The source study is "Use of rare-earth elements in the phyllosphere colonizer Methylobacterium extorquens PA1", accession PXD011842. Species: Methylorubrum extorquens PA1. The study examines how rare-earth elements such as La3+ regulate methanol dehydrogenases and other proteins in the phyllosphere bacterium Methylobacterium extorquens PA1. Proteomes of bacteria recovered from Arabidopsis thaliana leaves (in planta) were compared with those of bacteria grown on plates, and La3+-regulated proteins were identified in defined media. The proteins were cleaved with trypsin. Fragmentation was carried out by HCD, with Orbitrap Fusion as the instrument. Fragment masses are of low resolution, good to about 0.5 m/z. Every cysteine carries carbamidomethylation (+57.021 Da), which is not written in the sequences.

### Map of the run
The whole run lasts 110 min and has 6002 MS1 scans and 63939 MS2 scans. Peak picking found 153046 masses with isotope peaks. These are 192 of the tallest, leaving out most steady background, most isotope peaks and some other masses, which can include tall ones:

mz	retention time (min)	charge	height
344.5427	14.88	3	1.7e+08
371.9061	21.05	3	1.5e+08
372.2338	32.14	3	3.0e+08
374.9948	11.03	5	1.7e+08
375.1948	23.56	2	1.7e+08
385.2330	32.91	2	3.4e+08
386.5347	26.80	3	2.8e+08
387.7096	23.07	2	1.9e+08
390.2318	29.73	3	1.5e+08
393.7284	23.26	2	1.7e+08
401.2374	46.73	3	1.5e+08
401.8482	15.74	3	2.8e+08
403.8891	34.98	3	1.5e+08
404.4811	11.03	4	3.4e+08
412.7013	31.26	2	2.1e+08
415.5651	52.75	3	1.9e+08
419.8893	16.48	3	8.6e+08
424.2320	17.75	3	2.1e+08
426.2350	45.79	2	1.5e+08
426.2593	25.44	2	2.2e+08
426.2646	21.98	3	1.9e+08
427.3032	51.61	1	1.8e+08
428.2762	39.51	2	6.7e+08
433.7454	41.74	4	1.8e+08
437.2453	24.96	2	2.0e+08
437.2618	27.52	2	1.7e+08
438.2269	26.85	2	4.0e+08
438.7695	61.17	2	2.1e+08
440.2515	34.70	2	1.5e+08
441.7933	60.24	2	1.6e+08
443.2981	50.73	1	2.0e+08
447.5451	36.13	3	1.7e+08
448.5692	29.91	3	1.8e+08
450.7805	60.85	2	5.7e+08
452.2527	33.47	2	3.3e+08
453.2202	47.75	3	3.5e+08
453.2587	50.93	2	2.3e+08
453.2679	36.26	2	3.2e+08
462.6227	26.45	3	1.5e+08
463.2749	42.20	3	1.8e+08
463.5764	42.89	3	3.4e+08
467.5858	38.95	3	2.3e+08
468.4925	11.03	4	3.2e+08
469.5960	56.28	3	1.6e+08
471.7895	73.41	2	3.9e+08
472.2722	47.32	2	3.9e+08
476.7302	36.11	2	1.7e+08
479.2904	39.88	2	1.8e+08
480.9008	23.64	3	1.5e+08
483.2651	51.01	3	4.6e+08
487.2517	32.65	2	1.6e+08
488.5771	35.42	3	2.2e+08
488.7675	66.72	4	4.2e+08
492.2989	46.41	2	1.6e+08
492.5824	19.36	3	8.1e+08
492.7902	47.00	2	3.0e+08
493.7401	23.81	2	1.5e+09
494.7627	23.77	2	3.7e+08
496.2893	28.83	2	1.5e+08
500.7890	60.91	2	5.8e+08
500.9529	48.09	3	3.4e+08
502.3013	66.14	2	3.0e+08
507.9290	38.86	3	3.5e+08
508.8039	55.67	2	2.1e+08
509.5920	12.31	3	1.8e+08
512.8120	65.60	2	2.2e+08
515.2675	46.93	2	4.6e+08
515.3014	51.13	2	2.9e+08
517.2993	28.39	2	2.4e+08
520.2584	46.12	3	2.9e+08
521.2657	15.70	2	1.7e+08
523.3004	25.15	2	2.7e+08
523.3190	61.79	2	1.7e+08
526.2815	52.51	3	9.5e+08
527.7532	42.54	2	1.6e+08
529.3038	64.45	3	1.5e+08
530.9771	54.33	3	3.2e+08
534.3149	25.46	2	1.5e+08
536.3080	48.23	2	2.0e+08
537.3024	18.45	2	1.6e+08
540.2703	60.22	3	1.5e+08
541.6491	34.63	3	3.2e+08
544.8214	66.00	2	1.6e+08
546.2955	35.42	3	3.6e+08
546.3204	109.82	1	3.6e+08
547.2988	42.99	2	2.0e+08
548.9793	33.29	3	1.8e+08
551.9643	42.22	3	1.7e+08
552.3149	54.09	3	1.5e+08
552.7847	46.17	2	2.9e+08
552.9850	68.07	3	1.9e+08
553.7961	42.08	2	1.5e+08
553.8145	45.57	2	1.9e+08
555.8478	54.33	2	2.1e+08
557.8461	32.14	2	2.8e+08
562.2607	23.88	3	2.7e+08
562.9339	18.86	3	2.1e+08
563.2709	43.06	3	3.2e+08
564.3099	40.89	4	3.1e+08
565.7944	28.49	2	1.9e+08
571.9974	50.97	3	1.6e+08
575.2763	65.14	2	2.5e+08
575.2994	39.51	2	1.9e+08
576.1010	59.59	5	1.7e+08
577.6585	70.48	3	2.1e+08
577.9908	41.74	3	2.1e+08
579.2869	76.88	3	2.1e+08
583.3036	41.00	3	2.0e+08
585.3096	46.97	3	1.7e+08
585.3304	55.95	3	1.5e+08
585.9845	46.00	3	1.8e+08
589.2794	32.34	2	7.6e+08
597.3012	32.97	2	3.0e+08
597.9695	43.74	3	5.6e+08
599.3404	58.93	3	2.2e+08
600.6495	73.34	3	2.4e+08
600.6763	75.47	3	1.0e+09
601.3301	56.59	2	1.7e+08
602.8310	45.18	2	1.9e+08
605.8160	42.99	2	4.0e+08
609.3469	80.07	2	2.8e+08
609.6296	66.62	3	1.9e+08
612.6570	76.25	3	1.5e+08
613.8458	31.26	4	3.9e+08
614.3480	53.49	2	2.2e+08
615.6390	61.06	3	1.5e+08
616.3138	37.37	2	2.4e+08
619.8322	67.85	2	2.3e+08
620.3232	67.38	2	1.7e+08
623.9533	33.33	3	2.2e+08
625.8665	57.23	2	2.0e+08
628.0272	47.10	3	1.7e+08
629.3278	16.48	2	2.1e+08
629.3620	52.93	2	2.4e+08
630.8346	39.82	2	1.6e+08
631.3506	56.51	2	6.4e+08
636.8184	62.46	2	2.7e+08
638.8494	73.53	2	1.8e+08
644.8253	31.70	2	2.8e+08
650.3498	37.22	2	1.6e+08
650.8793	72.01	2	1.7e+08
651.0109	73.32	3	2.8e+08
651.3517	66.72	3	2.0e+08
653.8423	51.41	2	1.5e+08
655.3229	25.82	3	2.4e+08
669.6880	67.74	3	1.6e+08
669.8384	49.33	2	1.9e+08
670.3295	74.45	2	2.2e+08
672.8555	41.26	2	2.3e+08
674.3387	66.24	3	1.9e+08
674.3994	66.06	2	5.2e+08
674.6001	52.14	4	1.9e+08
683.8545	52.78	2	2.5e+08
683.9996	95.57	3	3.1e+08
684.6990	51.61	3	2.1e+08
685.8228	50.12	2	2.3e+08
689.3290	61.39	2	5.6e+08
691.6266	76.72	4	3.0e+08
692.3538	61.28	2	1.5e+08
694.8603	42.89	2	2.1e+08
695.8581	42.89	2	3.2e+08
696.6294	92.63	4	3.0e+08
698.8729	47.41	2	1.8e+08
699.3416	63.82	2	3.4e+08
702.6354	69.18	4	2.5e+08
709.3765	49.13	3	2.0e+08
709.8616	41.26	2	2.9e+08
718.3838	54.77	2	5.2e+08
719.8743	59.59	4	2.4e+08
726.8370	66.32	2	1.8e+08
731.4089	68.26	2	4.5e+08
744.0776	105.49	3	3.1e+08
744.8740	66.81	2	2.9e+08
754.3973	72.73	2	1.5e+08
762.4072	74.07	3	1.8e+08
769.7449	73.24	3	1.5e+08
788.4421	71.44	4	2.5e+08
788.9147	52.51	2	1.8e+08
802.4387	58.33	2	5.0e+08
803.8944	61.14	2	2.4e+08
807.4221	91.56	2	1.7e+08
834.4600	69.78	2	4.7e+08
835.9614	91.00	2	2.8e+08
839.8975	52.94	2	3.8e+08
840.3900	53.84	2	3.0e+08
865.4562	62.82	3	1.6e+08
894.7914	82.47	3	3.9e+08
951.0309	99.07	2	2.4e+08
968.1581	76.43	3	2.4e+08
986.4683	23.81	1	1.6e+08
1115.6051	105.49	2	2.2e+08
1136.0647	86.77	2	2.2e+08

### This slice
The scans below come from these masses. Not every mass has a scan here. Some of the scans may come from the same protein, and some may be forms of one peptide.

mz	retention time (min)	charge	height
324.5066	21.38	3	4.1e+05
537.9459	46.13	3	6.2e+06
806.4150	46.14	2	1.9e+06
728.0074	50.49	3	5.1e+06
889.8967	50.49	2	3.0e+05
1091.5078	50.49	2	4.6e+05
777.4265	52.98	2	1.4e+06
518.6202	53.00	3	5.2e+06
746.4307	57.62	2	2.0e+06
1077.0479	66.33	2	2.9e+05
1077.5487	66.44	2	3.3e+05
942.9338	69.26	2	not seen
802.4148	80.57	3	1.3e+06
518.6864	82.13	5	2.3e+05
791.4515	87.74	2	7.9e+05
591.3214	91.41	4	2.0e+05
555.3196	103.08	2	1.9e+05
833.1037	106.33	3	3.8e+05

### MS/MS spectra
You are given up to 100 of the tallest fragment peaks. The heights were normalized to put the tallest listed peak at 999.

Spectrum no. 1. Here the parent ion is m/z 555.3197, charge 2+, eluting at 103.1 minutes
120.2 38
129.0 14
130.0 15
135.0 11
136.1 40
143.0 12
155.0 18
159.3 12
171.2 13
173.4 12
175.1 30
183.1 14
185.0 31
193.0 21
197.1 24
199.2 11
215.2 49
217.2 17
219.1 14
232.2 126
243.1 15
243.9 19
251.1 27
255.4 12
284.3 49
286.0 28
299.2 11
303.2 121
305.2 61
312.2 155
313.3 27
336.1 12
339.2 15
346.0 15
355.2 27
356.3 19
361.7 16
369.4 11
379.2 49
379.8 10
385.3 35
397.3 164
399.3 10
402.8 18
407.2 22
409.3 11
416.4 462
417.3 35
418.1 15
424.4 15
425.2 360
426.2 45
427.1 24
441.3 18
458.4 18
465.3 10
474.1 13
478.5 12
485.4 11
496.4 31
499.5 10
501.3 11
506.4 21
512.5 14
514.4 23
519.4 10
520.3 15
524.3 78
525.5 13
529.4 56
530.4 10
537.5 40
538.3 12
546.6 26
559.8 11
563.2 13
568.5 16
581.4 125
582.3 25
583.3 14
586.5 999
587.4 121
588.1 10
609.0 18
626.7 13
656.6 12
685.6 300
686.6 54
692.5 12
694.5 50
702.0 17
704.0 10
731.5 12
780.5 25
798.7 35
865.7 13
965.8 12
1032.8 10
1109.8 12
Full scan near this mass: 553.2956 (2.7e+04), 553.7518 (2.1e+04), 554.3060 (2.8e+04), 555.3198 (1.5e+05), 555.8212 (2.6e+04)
Interpreted peaks: 175.1 (y1), 215.2 (y2-NH3), 232.2 (y2), 284.3 (a3), 303.2 (y3), 312.2 (b3), 397.3 (a4), 407.2 (b4-H2O), 416.4 (y4), 417.3 (y4+i), 425.2 (b4), 426.2 (b4+i), 496.4 (a5), 506.4 (b5-H2O), 524.3 (b5), 529.4 (y5), 530.4 (y5+i), 546.6 (parent-H2O^2), 581.4 (b6), 582.3 (b6+i), 586.5 (y6), 587.4 (y6+i), 685.6 (y7), 686.6 (y7+i), 694.5 (b7), 780.5 (y8-H2O), 798.7 (y8)
Peptide candidates: {"(-17.03)-QAELVGLLAGR": "high"}

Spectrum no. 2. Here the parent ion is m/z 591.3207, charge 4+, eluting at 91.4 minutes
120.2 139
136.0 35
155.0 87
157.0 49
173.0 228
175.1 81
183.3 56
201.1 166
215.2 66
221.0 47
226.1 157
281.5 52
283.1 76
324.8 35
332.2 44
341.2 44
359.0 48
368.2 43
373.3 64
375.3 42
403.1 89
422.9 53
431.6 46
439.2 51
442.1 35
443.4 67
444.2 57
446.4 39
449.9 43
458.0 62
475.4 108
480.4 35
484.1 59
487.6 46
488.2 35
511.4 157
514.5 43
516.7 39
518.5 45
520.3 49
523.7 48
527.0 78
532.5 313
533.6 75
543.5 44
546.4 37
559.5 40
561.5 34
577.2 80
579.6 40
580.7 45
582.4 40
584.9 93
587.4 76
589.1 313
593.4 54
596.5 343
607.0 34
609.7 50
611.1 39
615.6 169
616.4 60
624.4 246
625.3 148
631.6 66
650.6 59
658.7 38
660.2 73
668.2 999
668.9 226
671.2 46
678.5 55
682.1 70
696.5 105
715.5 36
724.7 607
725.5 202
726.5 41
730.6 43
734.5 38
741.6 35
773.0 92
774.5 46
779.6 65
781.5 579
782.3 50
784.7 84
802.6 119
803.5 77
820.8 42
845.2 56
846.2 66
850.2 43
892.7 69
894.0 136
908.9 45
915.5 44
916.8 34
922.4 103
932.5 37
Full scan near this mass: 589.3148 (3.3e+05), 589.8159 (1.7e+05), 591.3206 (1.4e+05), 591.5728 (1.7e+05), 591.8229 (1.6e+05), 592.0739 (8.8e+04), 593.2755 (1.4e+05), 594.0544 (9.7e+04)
Interpreted peaks: 120.2 (Imm-F), 173.0 (a2), 175.1 (y1), 201.1 (b2), 475.4 (y8^2), 520.3 (b5), 532.5 (y9^2), 577.2 (b6), 584.9 (b12-H2O^2), 589.1 (y10^2), 593.4 (y5), 596.5 (y16^3), 624.4 (y11^2), 668.2 (y12^2), 724.7 (y13^2), 802.6 (b8), 803.5 (b8+i), 894.0 (y16^2), 915.5 (b9), 922.4 (y17^2)
Peptide candidates: {"AEGDFGPQILSALNSLRPHLAR": "high"}

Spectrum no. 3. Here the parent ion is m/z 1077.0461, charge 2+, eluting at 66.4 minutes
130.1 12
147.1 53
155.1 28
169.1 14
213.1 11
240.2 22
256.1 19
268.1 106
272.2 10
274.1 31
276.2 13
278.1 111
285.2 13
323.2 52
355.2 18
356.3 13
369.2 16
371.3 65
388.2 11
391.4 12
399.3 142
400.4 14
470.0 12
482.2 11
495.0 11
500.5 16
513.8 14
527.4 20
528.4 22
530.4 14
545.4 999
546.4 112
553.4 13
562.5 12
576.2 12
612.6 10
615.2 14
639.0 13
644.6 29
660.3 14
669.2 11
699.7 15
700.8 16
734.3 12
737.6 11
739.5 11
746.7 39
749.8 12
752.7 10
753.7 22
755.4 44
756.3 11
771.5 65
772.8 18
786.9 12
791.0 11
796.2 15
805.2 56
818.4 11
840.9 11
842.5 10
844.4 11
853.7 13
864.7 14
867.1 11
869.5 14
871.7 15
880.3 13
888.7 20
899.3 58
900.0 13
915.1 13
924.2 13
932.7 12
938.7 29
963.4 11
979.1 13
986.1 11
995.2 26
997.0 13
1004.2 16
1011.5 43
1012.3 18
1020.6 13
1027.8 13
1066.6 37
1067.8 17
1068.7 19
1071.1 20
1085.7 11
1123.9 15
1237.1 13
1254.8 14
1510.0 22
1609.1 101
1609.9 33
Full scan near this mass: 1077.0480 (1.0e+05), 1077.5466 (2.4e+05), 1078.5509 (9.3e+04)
Interpreted peaks: 147.1 (y1), 274.1 (b3), 278.1 (y2), 528.4 (y5-NH3), 545.4 (y5), 546.4 (y5+i), 644.6 (y6), 753.7 (b7-H2O), 755.4 (b15^2), 771.5 (b7), 805.2 (b16^2), 938.7 (b19^2), 1510.0 (b15), 1609.1 (b16), 1609.9 (b16+i)
Peptide candidates: {"TTAVNQRPPGTMPSAVPGLMQ": "high"}

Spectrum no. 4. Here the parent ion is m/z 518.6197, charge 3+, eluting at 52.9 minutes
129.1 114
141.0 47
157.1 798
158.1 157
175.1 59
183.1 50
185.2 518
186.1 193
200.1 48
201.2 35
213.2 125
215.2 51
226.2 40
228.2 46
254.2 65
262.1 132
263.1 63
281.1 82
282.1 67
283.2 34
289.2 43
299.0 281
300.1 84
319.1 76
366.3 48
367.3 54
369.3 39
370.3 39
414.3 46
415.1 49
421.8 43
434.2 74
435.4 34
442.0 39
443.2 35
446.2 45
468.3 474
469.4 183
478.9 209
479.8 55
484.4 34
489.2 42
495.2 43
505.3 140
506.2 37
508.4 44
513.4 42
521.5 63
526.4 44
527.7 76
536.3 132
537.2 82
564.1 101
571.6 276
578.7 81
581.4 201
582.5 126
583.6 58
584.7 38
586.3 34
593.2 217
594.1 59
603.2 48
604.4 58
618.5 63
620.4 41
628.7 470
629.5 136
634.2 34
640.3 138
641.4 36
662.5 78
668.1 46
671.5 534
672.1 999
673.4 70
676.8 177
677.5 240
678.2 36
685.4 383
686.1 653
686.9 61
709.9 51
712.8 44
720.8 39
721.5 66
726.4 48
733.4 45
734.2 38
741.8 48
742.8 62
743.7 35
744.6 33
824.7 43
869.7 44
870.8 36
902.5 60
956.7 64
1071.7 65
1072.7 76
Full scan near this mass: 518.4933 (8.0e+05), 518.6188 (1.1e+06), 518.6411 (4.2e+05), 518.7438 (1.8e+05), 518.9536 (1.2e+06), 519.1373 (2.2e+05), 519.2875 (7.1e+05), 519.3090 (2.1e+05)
Interpreted peaks: 157.1 (a2), 185.2 (b2), 215.2 (y2), 370.3 (b4), 468.3 (y4), 469.4 (y4+i), 536.3 (y9^2), 581.4 (y5), 593.2 (y10^2), 628.7 (y11^2), 685.4 (b7 or y12^2), 1071.7 (y9)
Peptide candidates: {"ALNALDSCKLPRPV": "high"}

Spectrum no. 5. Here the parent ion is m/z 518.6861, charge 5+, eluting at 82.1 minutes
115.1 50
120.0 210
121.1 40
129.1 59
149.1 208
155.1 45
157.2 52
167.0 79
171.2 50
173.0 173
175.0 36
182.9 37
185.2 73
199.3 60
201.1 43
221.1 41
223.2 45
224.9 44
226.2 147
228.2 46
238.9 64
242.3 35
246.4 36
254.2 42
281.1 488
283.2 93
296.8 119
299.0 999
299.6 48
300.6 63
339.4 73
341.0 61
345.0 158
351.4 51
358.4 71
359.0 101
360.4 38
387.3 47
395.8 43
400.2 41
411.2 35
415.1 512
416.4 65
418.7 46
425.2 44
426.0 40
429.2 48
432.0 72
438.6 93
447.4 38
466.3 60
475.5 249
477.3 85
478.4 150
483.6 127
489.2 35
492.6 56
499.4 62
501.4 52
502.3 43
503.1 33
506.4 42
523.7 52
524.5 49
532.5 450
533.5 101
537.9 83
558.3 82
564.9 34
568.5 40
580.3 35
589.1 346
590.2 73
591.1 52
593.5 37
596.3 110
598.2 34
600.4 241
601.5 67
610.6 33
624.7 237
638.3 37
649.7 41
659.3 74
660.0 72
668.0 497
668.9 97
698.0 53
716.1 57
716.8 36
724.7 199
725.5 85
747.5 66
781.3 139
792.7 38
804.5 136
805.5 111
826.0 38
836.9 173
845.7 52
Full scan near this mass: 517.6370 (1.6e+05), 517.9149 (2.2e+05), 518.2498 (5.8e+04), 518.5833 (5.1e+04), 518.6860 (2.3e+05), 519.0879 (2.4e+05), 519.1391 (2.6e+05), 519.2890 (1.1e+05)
Relative to scan 2, the neutral mass is about 227.14 Da heavier. Recurring here: that scan's y1, y8^2, y9^2, y10^2, y12^2, y13^2 and y16^3. Moved by the same mass: that scan's b6 to 804.5 (b8 here).
Interpreted peaks: 120.0 (Imm-F), 175.0 (y1), 281.1 (b3-H2O), 299.0 (b3), 359.0 (y3), 475.5 (y8^2), 483.6 (y13^3), 532.5 (y9^2), 589.1 (y10^2), 596.3 (y16^3), 600.4 (b6), 601.5 (b6+i), 668.0 (y12^2), 724.7 (y13^2), 781.3 (y14^2), 804.5 (b8)
Peptide candidates: {"ARAEGDFGPQILSALNSLRPHLAR": "high"}

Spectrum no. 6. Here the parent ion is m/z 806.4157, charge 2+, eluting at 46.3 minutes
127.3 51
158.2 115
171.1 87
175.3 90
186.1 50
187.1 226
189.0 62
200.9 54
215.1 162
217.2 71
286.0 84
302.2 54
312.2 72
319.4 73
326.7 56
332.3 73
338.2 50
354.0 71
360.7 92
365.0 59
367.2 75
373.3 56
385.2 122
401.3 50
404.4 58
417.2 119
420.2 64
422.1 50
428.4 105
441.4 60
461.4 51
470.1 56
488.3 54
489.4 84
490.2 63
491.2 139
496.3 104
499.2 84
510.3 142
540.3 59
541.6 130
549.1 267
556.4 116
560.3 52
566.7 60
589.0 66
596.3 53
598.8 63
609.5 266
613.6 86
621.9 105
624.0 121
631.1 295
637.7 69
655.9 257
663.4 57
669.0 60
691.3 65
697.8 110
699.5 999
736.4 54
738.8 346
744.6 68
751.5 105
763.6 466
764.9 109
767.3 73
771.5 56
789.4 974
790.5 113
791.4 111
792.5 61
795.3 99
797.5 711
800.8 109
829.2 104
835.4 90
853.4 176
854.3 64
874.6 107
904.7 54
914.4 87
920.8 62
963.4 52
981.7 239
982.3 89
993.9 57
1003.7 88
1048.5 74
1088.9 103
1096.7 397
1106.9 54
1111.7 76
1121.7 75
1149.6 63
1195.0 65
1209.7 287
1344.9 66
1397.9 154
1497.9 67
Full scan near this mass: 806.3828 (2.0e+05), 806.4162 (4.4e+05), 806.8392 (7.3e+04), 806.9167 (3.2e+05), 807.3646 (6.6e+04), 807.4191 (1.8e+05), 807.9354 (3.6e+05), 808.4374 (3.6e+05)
Interpreted peaks: 158.2 (y1-NH3), 175.3 (y1), 187.1 (a2), 215.1 (b2), 302.2 (b3), 338.2 (y2), 385.2 (b4-H2O), 496.3 (y4), 549.1 (y9^2), 609.5 (y5), 655.9 (y11^2), 699.5 (y12^2), 738.8 (y6), 797.5 (parent-H2O^2), 853.4 (y7), 854.3 (y7+i), 874.6 (b8), 981.7 (y8), 1003.7 (b9), 1096.7 (y9), 1209.7 (y10), 1397.9 (y12)
Peptide candidates: {"TLSTLDKDEIASYR": "high"}

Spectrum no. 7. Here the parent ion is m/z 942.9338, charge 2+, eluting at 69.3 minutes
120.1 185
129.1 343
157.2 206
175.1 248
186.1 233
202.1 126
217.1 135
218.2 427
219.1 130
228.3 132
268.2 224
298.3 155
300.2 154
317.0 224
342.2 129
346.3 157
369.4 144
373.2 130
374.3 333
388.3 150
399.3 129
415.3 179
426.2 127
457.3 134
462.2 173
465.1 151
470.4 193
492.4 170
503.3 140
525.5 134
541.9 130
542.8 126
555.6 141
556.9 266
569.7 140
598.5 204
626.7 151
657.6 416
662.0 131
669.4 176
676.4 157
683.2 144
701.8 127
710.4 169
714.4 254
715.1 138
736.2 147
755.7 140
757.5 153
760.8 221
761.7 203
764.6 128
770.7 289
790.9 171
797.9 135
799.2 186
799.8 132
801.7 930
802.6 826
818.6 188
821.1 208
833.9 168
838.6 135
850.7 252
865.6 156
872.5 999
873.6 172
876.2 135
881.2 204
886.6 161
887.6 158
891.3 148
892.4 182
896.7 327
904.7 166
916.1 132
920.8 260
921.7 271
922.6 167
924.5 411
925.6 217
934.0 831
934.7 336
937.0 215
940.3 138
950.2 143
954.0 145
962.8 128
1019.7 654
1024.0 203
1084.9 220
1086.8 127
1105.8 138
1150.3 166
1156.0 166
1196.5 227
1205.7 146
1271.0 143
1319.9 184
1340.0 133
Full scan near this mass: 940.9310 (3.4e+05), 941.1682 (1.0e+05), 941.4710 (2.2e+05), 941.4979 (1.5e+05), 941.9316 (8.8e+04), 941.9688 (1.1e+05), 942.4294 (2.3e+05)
Interpreted peaks: 120.1 (Imm-F), 129.1 (y1-H2O), 217.1 (b2), 218.2 (y2), 300.2 (y3-NH3), 346.3 (b3-H2O), 374.3 (y4), 503.3 (y5), 657.6 (y7), 714.4 (y8), 872.5 (y10), 873.6 (y10+i), 1019.7 (y11), 1205.7 (y12)
Peptide candidates: {"ESFNSGGWFGTGPGEGVAK isolated at M+1": "high"}

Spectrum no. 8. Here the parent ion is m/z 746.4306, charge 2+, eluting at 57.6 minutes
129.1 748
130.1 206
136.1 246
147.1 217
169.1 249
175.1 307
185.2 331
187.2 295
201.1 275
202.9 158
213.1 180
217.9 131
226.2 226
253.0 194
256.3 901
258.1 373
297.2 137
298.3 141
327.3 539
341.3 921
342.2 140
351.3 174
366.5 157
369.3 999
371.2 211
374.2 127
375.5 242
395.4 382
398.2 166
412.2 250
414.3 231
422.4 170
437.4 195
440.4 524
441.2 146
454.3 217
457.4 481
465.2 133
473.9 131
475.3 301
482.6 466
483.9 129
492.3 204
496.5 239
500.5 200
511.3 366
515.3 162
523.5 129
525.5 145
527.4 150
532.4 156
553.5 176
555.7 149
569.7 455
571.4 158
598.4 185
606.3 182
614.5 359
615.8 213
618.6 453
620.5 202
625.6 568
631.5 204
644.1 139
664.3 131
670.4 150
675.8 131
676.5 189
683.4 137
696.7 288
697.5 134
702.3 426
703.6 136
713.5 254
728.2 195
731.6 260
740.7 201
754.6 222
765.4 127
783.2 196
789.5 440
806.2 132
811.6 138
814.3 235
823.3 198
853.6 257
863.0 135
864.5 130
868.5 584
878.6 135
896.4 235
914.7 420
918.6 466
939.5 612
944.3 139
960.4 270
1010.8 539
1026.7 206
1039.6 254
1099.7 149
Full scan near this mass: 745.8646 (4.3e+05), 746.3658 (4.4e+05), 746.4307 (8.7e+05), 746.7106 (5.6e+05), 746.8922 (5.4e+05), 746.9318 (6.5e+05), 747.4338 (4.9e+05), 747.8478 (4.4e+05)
Interpreted peaks: 129.1 (y1-H2O), 147.1 (y1), 185.2 (b2), 256.3 (b3), 351.3 (b4-H2O), 369.3 (b4), 457.4 (y5), 482.6 (b5), 525.5 (a6), 553.5 (b6), 625.6 (y7), 696.7 (y8), 697.5 (y8+i), 811.6 (y9), 868.5 (y10), 939.5 (y11), 1010.8 (y12)
Peptide candidates: {"LAALIAAGDAPAPAAAK": "high"}

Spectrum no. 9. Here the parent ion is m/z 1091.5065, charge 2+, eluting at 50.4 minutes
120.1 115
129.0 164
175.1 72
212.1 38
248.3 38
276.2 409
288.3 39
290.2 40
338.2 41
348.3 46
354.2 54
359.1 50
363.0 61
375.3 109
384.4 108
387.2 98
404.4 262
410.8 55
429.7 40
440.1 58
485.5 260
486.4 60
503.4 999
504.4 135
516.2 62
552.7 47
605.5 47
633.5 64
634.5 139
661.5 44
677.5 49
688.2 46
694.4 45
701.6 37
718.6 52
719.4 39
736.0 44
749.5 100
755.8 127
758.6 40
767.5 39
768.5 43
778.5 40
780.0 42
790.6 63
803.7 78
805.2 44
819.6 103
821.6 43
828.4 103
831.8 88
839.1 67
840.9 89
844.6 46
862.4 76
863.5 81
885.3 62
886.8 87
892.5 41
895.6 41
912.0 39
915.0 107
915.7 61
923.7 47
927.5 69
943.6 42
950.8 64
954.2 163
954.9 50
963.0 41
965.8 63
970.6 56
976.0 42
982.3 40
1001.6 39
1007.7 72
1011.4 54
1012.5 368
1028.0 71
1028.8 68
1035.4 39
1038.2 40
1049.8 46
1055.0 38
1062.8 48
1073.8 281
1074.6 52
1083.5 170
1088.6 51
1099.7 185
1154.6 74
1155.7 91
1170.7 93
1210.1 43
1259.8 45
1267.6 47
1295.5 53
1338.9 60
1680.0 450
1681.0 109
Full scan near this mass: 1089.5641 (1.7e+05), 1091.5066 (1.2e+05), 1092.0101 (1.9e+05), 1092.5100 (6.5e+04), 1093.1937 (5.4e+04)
Interpreted peaks: 175.1 (y1), 248.3 (a2), 276.2 (b2), 375.3 (y3), 387.2 (b3-NH3), 404.4 (b3), 485.5 (b4-H2O), 503.4 (b4), 504.4 (b4+i), 634.5 (y11^2 or b12^2), 844.6 (b7), 954.2 (y17^2), 1012.5 (y8), 1083.5 (y9), 1099.7 (b10), 1154.6 (y10), 1170.7 (b11), 1267.6 (y11), 1680.0 (y15), 1681.0 (y15+i)
Peptide candidates: {"FQKVPEDALAAPCGCYAER": "high"}

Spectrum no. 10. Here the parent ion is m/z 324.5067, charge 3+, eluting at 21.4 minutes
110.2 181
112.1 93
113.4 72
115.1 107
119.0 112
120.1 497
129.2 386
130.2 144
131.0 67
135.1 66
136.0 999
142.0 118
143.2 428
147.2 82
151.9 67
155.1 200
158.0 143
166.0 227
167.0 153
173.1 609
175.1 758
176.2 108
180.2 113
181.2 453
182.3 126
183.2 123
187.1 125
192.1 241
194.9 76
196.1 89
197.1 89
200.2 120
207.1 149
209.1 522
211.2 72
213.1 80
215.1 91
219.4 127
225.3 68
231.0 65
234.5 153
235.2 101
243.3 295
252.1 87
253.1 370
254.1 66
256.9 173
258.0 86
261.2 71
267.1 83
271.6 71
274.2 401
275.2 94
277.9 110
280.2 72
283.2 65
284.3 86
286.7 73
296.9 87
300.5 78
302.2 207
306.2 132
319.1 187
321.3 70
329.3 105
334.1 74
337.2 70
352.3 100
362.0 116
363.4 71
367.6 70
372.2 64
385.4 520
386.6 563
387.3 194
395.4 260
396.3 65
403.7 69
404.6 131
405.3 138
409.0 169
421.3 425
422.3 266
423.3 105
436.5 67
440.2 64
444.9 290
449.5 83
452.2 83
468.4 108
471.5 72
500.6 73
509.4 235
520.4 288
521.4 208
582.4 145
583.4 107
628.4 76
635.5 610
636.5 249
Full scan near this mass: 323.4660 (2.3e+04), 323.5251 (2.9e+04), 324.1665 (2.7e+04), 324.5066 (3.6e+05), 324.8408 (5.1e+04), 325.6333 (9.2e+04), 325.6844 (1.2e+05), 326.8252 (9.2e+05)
Interpreted peaks: 110.2 (Imm-H), 120.1 (Imm-F), 129.2 (b2), 175.1 (y1), 200.2 (b3), 211.2 (y3^2), 274.2 (y2), 337.2 (b4), 386.6 (y6^2), 421.3 (y3), 452.2 (b5), 520.4 (y4), 635.5 (y5), 636.5 (y5+i)
Peptide candidates: {"GAAHDVFVR": "fairly high"}

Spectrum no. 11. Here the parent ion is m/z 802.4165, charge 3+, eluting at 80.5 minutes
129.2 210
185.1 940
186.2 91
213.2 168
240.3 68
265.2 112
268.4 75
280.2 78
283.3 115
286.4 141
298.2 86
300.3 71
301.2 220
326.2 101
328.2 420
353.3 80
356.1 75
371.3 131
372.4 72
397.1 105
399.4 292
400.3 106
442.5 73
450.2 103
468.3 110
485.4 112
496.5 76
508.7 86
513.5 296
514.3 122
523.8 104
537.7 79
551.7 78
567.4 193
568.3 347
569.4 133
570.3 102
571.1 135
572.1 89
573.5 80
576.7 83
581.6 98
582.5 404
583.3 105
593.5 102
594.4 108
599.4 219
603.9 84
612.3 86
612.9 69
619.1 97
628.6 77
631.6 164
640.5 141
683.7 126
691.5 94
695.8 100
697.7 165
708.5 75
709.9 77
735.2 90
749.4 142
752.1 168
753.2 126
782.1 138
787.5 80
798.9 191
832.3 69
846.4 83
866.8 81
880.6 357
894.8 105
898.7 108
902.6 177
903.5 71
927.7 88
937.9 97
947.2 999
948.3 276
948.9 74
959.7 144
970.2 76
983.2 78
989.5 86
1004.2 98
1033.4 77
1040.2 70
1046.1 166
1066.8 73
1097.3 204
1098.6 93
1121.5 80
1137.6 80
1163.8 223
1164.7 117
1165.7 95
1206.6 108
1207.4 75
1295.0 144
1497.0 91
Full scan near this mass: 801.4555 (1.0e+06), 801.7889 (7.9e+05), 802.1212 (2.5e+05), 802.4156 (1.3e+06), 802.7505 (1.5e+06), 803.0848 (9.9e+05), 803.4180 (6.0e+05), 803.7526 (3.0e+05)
Interpreted peaks: 185.1 (a2), 213.2 (b2), 300.3 (a3), 328.2 (b3), 399.4 (b4), 400.3 (b4+i), 513.5 (y4 or b5), 582.5 (y10^2 or a6), 612.9 (b12-H2O^2), 628.6 (y5), 697.7 (b7 or y6-H2O), 846.4 (b16^2 or y15-H2O^2), 880.6 (b17-H2O^2), 898.7 (y16^2), 947.2 (y17^2 or b18^2), 1004.2 (y18^2), 1066.8 (y9), 1097.3 (y20^2), 1163.8 (y10), 1164.7 (y10+i), 1295.0 (y11), 1497.0 (y13)
Peptide candidates: {"VIDANPSLVAMMPHTLSDQPLR": "high"}

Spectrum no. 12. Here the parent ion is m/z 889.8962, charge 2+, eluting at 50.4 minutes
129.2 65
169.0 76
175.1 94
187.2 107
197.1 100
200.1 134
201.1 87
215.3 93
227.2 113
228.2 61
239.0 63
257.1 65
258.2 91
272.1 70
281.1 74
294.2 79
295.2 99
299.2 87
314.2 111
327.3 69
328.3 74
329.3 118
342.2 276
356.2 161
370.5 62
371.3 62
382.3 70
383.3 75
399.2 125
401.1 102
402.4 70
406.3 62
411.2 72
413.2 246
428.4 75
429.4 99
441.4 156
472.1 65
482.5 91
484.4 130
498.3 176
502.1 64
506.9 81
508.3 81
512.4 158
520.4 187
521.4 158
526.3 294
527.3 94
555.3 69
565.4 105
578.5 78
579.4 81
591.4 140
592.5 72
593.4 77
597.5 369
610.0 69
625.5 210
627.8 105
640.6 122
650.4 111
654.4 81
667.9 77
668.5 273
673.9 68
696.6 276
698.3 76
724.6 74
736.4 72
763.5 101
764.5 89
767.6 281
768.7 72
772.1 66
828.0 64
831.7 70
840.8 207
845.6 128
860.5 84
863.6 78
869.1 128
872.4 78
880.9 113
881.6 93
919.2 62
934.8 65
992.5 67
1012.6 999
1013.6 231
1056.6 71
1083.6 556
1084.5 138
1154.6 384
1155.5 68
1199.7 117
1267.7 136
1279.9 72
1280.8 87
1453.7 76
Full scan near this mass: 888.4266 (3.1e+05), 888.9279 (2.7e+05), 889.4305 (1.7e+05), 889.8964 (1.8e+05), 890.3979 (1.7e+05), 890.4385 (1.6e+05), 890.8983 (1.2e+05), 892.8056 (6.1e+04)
Against scan 9, this peptide measures about 403.22 Da lighter. The peaks in common include scan 9's y1, y8, y9, y10 and y11. Shifted by that mass: that scan's b7 to 441.4 (b4 here), b10 to 696.6 (b7 here), b11 to 767.6 (b8 here).
Interpreted peaks: 175.1 (y1), 441.4 (b4), 484.4 (a5), 506.9 (y8^2), 512.4 (b5), 520.4 (y4-H2O), 597.5 (a6), 625.5 (b6), 668.5 (a7), 696.6 (b7), 698.3 (y5), 767.6 (b8), 768.7 (b8+i), 1012.6 (y8), 1013.6 (y8+i), 1083.6 (y9), 1084.5 (y9+i), 1154.6 (y10), 1155.5 (y10+i), 1267.7 (y11), 1453.7 (y13)
Peptide candidates: {"VPEDALAAPCGCYAER": "high"}

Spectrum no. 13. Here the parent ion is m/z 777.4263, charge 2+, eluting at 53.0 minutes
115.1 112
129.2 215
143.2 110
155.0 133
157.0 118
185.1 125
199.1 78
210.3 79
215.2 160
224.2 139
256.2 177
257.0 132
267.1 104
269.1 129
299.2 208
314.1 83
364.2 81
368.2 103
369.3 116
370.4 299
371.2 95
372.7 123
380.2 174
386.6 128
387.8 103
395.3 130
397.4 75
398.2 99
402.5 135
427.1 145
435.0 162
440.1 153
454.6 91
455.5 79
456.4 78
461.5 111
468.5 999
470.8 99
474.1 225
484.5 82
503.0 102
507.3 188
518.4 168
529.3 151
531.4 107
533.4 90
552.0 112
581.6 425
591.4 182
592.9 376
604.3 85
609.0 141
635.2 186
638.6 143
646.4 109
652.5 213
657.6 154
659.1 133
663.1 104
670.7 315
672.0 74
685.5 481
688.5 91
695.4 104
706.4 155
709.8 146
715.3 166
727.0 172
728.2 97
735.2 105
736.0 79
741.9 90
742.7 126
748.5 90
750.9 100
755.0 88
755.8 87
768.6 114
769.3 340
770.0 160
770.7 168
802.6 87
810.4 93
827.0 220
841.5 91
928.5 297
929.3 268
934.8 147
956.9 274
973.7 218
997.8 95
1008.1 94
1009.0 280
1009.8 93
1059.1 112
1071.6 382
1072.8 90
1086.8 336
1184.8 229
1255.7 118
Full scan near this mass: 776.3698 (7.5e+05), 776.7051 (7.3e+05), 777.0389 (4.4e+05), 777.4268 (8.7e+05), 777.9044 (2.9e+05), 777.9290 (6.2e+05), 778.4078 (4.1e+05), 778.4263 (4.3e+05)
Same neutral mass as scan 4, at another charge and at about the same time. Recurring here: scan 4's b2, b4, y2, y4, y5 and y9.
Interpreted peaks: 185.1 (b2), 215.2 (y2), 299.2 (b3), 370.4 (b4), 468.5 (y4), 581.6 (y5), 670.7 (b12^2), 685.5 (b7), 709.8 (y6), 768.6 (parent-H2O^2), 956.9 (y8), 973.7 (b9), 1071.6 (y9), 1086.8 (b10), 1184.8 (y10), 1255.7 (y11)
Peptide candidates: {"ALNALDSCKLPRPV": "high"}

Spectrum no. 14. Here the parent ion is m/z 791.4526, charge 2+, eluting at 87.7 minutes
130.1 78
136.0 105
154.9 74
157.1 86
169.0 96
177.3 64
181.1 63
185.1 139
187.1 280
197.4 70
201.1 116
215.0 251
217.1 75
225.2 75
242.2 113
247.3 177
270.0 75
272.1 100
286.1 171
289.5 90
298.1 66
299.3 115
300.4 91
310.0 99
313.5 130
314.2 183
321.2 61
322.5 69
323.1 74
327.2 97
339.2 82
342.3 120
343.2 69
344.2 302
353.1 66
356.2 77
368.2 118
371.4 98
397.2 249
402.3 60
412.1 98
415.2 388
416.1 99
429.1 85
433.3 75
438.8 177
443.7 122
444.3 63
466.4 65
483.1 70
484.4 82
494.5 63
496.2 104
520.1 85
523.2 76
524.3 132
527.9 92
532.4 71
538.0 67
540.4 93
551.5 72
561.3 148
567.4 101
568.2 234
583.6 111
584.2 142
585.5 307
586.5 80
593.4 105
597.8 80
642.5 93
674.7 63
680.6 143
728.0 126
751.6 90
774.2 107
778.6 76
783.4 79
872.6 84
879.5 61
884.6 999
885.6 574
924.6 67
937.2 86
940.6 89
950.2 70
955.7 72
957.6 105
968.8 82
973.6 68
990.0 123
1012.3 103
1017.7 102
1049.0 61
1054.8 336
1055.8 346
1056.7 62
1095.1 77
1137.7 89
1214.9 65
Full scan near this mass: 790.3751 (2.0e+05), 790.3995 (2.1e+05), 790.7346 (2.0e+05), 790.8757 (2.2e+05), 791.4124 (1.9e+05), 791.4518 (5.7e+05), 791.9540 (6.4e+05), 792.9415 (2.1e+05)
Interpreted peaks: 157.1 (y1-H2O), 187.1 (a2), 215.0 (b2 or y2-NH3), 272.1 (y3-NH3), 344.2 (b3), 397.2 (b4-H2O), 415.2 (b4), 416.1 (b4+i), 433.3 (y5), 527.9 (y12^2), 567.4 (b6-H2O), 585.5 (b6), 586.5 (b6+i), 884.6 (y10), 885.6 (y10+i), 1054.8 (y12)
Peptide candidates: {"TLEALGLPAAVLGSGGR": "high"}

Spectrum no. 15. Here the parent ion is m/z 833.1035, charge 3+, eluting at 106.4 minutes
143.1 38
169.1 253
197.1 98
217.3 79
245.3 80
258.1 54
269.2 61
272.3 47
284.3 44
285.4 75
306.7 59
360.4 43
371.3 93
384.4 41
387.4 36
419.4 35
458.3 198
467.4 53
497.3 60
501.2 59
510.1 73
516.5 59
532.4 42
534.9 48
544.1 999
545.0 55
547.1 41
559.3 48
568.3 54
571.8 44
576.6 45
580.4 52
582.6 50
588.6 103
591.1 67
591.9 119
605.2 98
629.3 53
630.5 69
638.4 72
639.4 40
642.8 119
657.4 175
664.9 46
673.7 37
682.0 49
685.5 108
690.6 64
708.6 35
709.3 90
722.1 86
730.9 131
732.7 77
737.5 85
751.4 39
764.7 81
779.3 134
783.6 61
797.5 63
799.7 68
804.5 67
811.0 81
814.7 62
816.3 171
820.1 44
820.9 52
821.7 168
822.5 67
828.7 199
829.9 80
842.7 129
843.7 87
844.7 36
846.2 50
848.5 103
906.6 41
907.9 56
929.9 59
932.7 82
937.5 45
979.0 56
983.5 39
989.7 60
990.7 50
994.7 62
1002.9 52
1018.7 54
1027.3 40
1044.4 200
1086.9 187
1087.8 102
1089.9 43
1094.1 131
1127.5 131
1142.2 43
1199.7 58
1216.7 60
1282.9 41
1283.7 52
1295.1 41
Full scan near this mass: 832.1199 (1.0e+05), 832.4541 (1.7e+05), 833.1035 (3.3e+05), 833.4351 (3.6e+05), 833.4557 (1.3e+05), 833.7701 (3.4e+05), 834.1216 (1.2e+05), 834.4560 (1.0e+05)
Interpreted peaks: none
Peptide candidates: no reliable match

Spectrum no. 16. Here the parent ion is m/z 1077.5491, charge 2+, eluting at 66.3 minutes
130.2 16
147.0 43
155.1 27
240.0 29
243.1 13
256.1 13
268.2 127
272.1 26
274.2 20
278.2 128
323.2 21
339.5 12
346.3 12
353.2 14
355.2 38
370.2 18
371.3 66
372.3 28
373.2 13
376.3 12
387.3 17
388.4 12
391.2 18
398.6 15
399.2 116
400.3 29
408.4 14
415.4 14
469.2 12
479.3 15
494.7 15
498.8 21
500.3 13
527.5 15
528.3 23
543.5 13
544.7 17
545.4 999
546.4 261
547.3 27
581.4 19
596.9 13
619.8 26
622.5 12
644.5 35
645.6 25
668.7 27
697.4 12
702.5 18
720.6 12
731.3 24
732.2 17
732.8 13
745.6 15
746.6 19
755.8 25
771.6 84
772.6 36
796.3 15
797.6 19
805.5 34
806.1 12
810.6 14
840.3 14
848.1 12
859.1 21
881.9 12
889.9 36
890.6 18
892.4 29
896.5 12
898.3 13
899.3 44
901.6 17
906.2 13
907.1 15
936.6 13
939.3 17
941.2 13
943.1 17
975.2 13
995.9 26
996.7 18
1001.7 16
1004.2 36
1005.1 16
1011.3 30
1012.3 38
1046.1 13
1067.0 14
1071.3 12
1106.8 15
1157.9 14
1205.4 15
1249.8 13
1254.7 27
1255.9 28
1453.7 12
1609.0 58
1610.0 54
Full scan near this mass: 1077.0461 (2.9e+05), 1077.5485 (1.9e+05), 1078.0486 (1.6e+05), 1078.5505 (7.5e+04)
Interpreted peaks: 147.0 (y1), 278.2 (y2), 355.2 (b4-H2O), 528.3 (y5-NH3), 545.4 (y5), 546.4 (y5+i), 644.5 (y6), 771.6 (b7), 772.6 (b7+i), 899.3 (y9), 1004.2 (b20^2), 1254.7 (b12), 1609.0 (b16), 1610.0 (b16+i)
Peptide candidates: {"TTAVNQRPPGTMPSAVPGLMQ isolated at M+1": "fairly high"}

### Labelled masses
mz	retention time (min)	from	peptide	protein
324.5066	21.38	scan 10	GAAHDVFVR	Helix-turn-helix transcriptional regulator (A0A1S1P3R0)
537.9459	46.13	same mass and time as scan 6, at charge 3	TLSTLDKDEIASYR	Lipoprotein (A0AAX3WKP3)
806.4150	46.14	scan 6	TLSTLDKDEIASYR	Lipoprotein (A0AAX3WKP3)
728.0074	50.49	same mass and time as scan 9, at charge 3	FQKVPEDALAAPCGCYAER	Lipoprotein (A0AAX3WKP3)
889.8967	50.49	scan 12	VPEDALAAPCGCYAER	Lipoprotein (A0AAX3WKP3)
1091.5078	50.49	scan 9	FQKVPEDALAAPCGCYAER	Lipoprotein (A0AAX3WKP3)
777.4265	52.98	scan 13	ALNALDSCKLPRPV	Lipoprotein (A0AAX3WKP3)
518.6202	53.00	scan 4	ALNALDSCKLPRPV	Lipoprotein (A0AAX3WKP3)
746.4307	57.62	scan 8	LAALIAAGDAPAPAAAK	Helix-turn-helix transcriptional regulator (A0A1S1P3R0)
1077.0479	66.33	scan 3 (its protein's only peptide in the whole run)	TTAVNQRPPGTMPSAVPGLMQ	ftsW (rests on one peptide)
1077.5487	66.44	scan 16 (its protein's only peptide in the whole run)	TTAVNQRPPGTMPSAVPGLMQ isolated at M+1	ftsW (rests on one peptide)
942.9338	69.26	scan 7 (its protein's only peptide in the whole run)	ESFNSGGWFGTGPGEGVAK isolated at M+1	ftsW (rests on one peptide)
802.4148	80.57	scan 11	VIDANPSLVAMMPHTLSDQPLR	Helix-turn-helix transcriptional regulator (A0A1S1P3R0)
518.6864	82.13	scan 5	ARAEGDFGPQILSALNSLRPHLAR	Helix-turn-helix transcriptional regulator (A0A1S1P3R0)
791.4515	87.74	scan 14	TLEALGLPAAVLGSGGR	Helix-turn-helix transcriptional regulator (A0A1S1P3R0)
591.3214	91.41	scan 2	AEGDFGPQILSALNSLRPHLAR	Helix-turn-helix transcriptional regulator (A0A1S1P3R0)
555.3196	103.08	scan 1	(-17.03)-QAELVGLLAGR	Helix-turn-helix transcriptional regulator (A0A1S1P3R0)
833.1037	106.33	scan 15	no label	-

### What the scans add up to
- Scans 1, 2, 5, 8, 10, 11 and 14: 7 peptides of Helix-turn-helix transcriptional regulator (BK022_20760, A0A1S1P3R0, Methylorubrum extorquens). These scans cover residues 158-181, 200-238, 288-296, 330-346 and 370-380 of its 388 residues.
- Scans 3, 7 and 16: 2 peptides of Probable peptidoglycan glycosyltransferase FtsW (ftsW, A0A1S1P447, Methylorubrum extorquens). These scans cover residues 237-255 and 368-388 of its 388 residues.
- Scans 4, 6, 9, 12 and 13: 4 peptides of Lipoprotein (KEC54_11535, A0AAX3WKP3, Methylorubrum extorquens). These scans cover residues 68-100 and 113-126 of its 126 residues.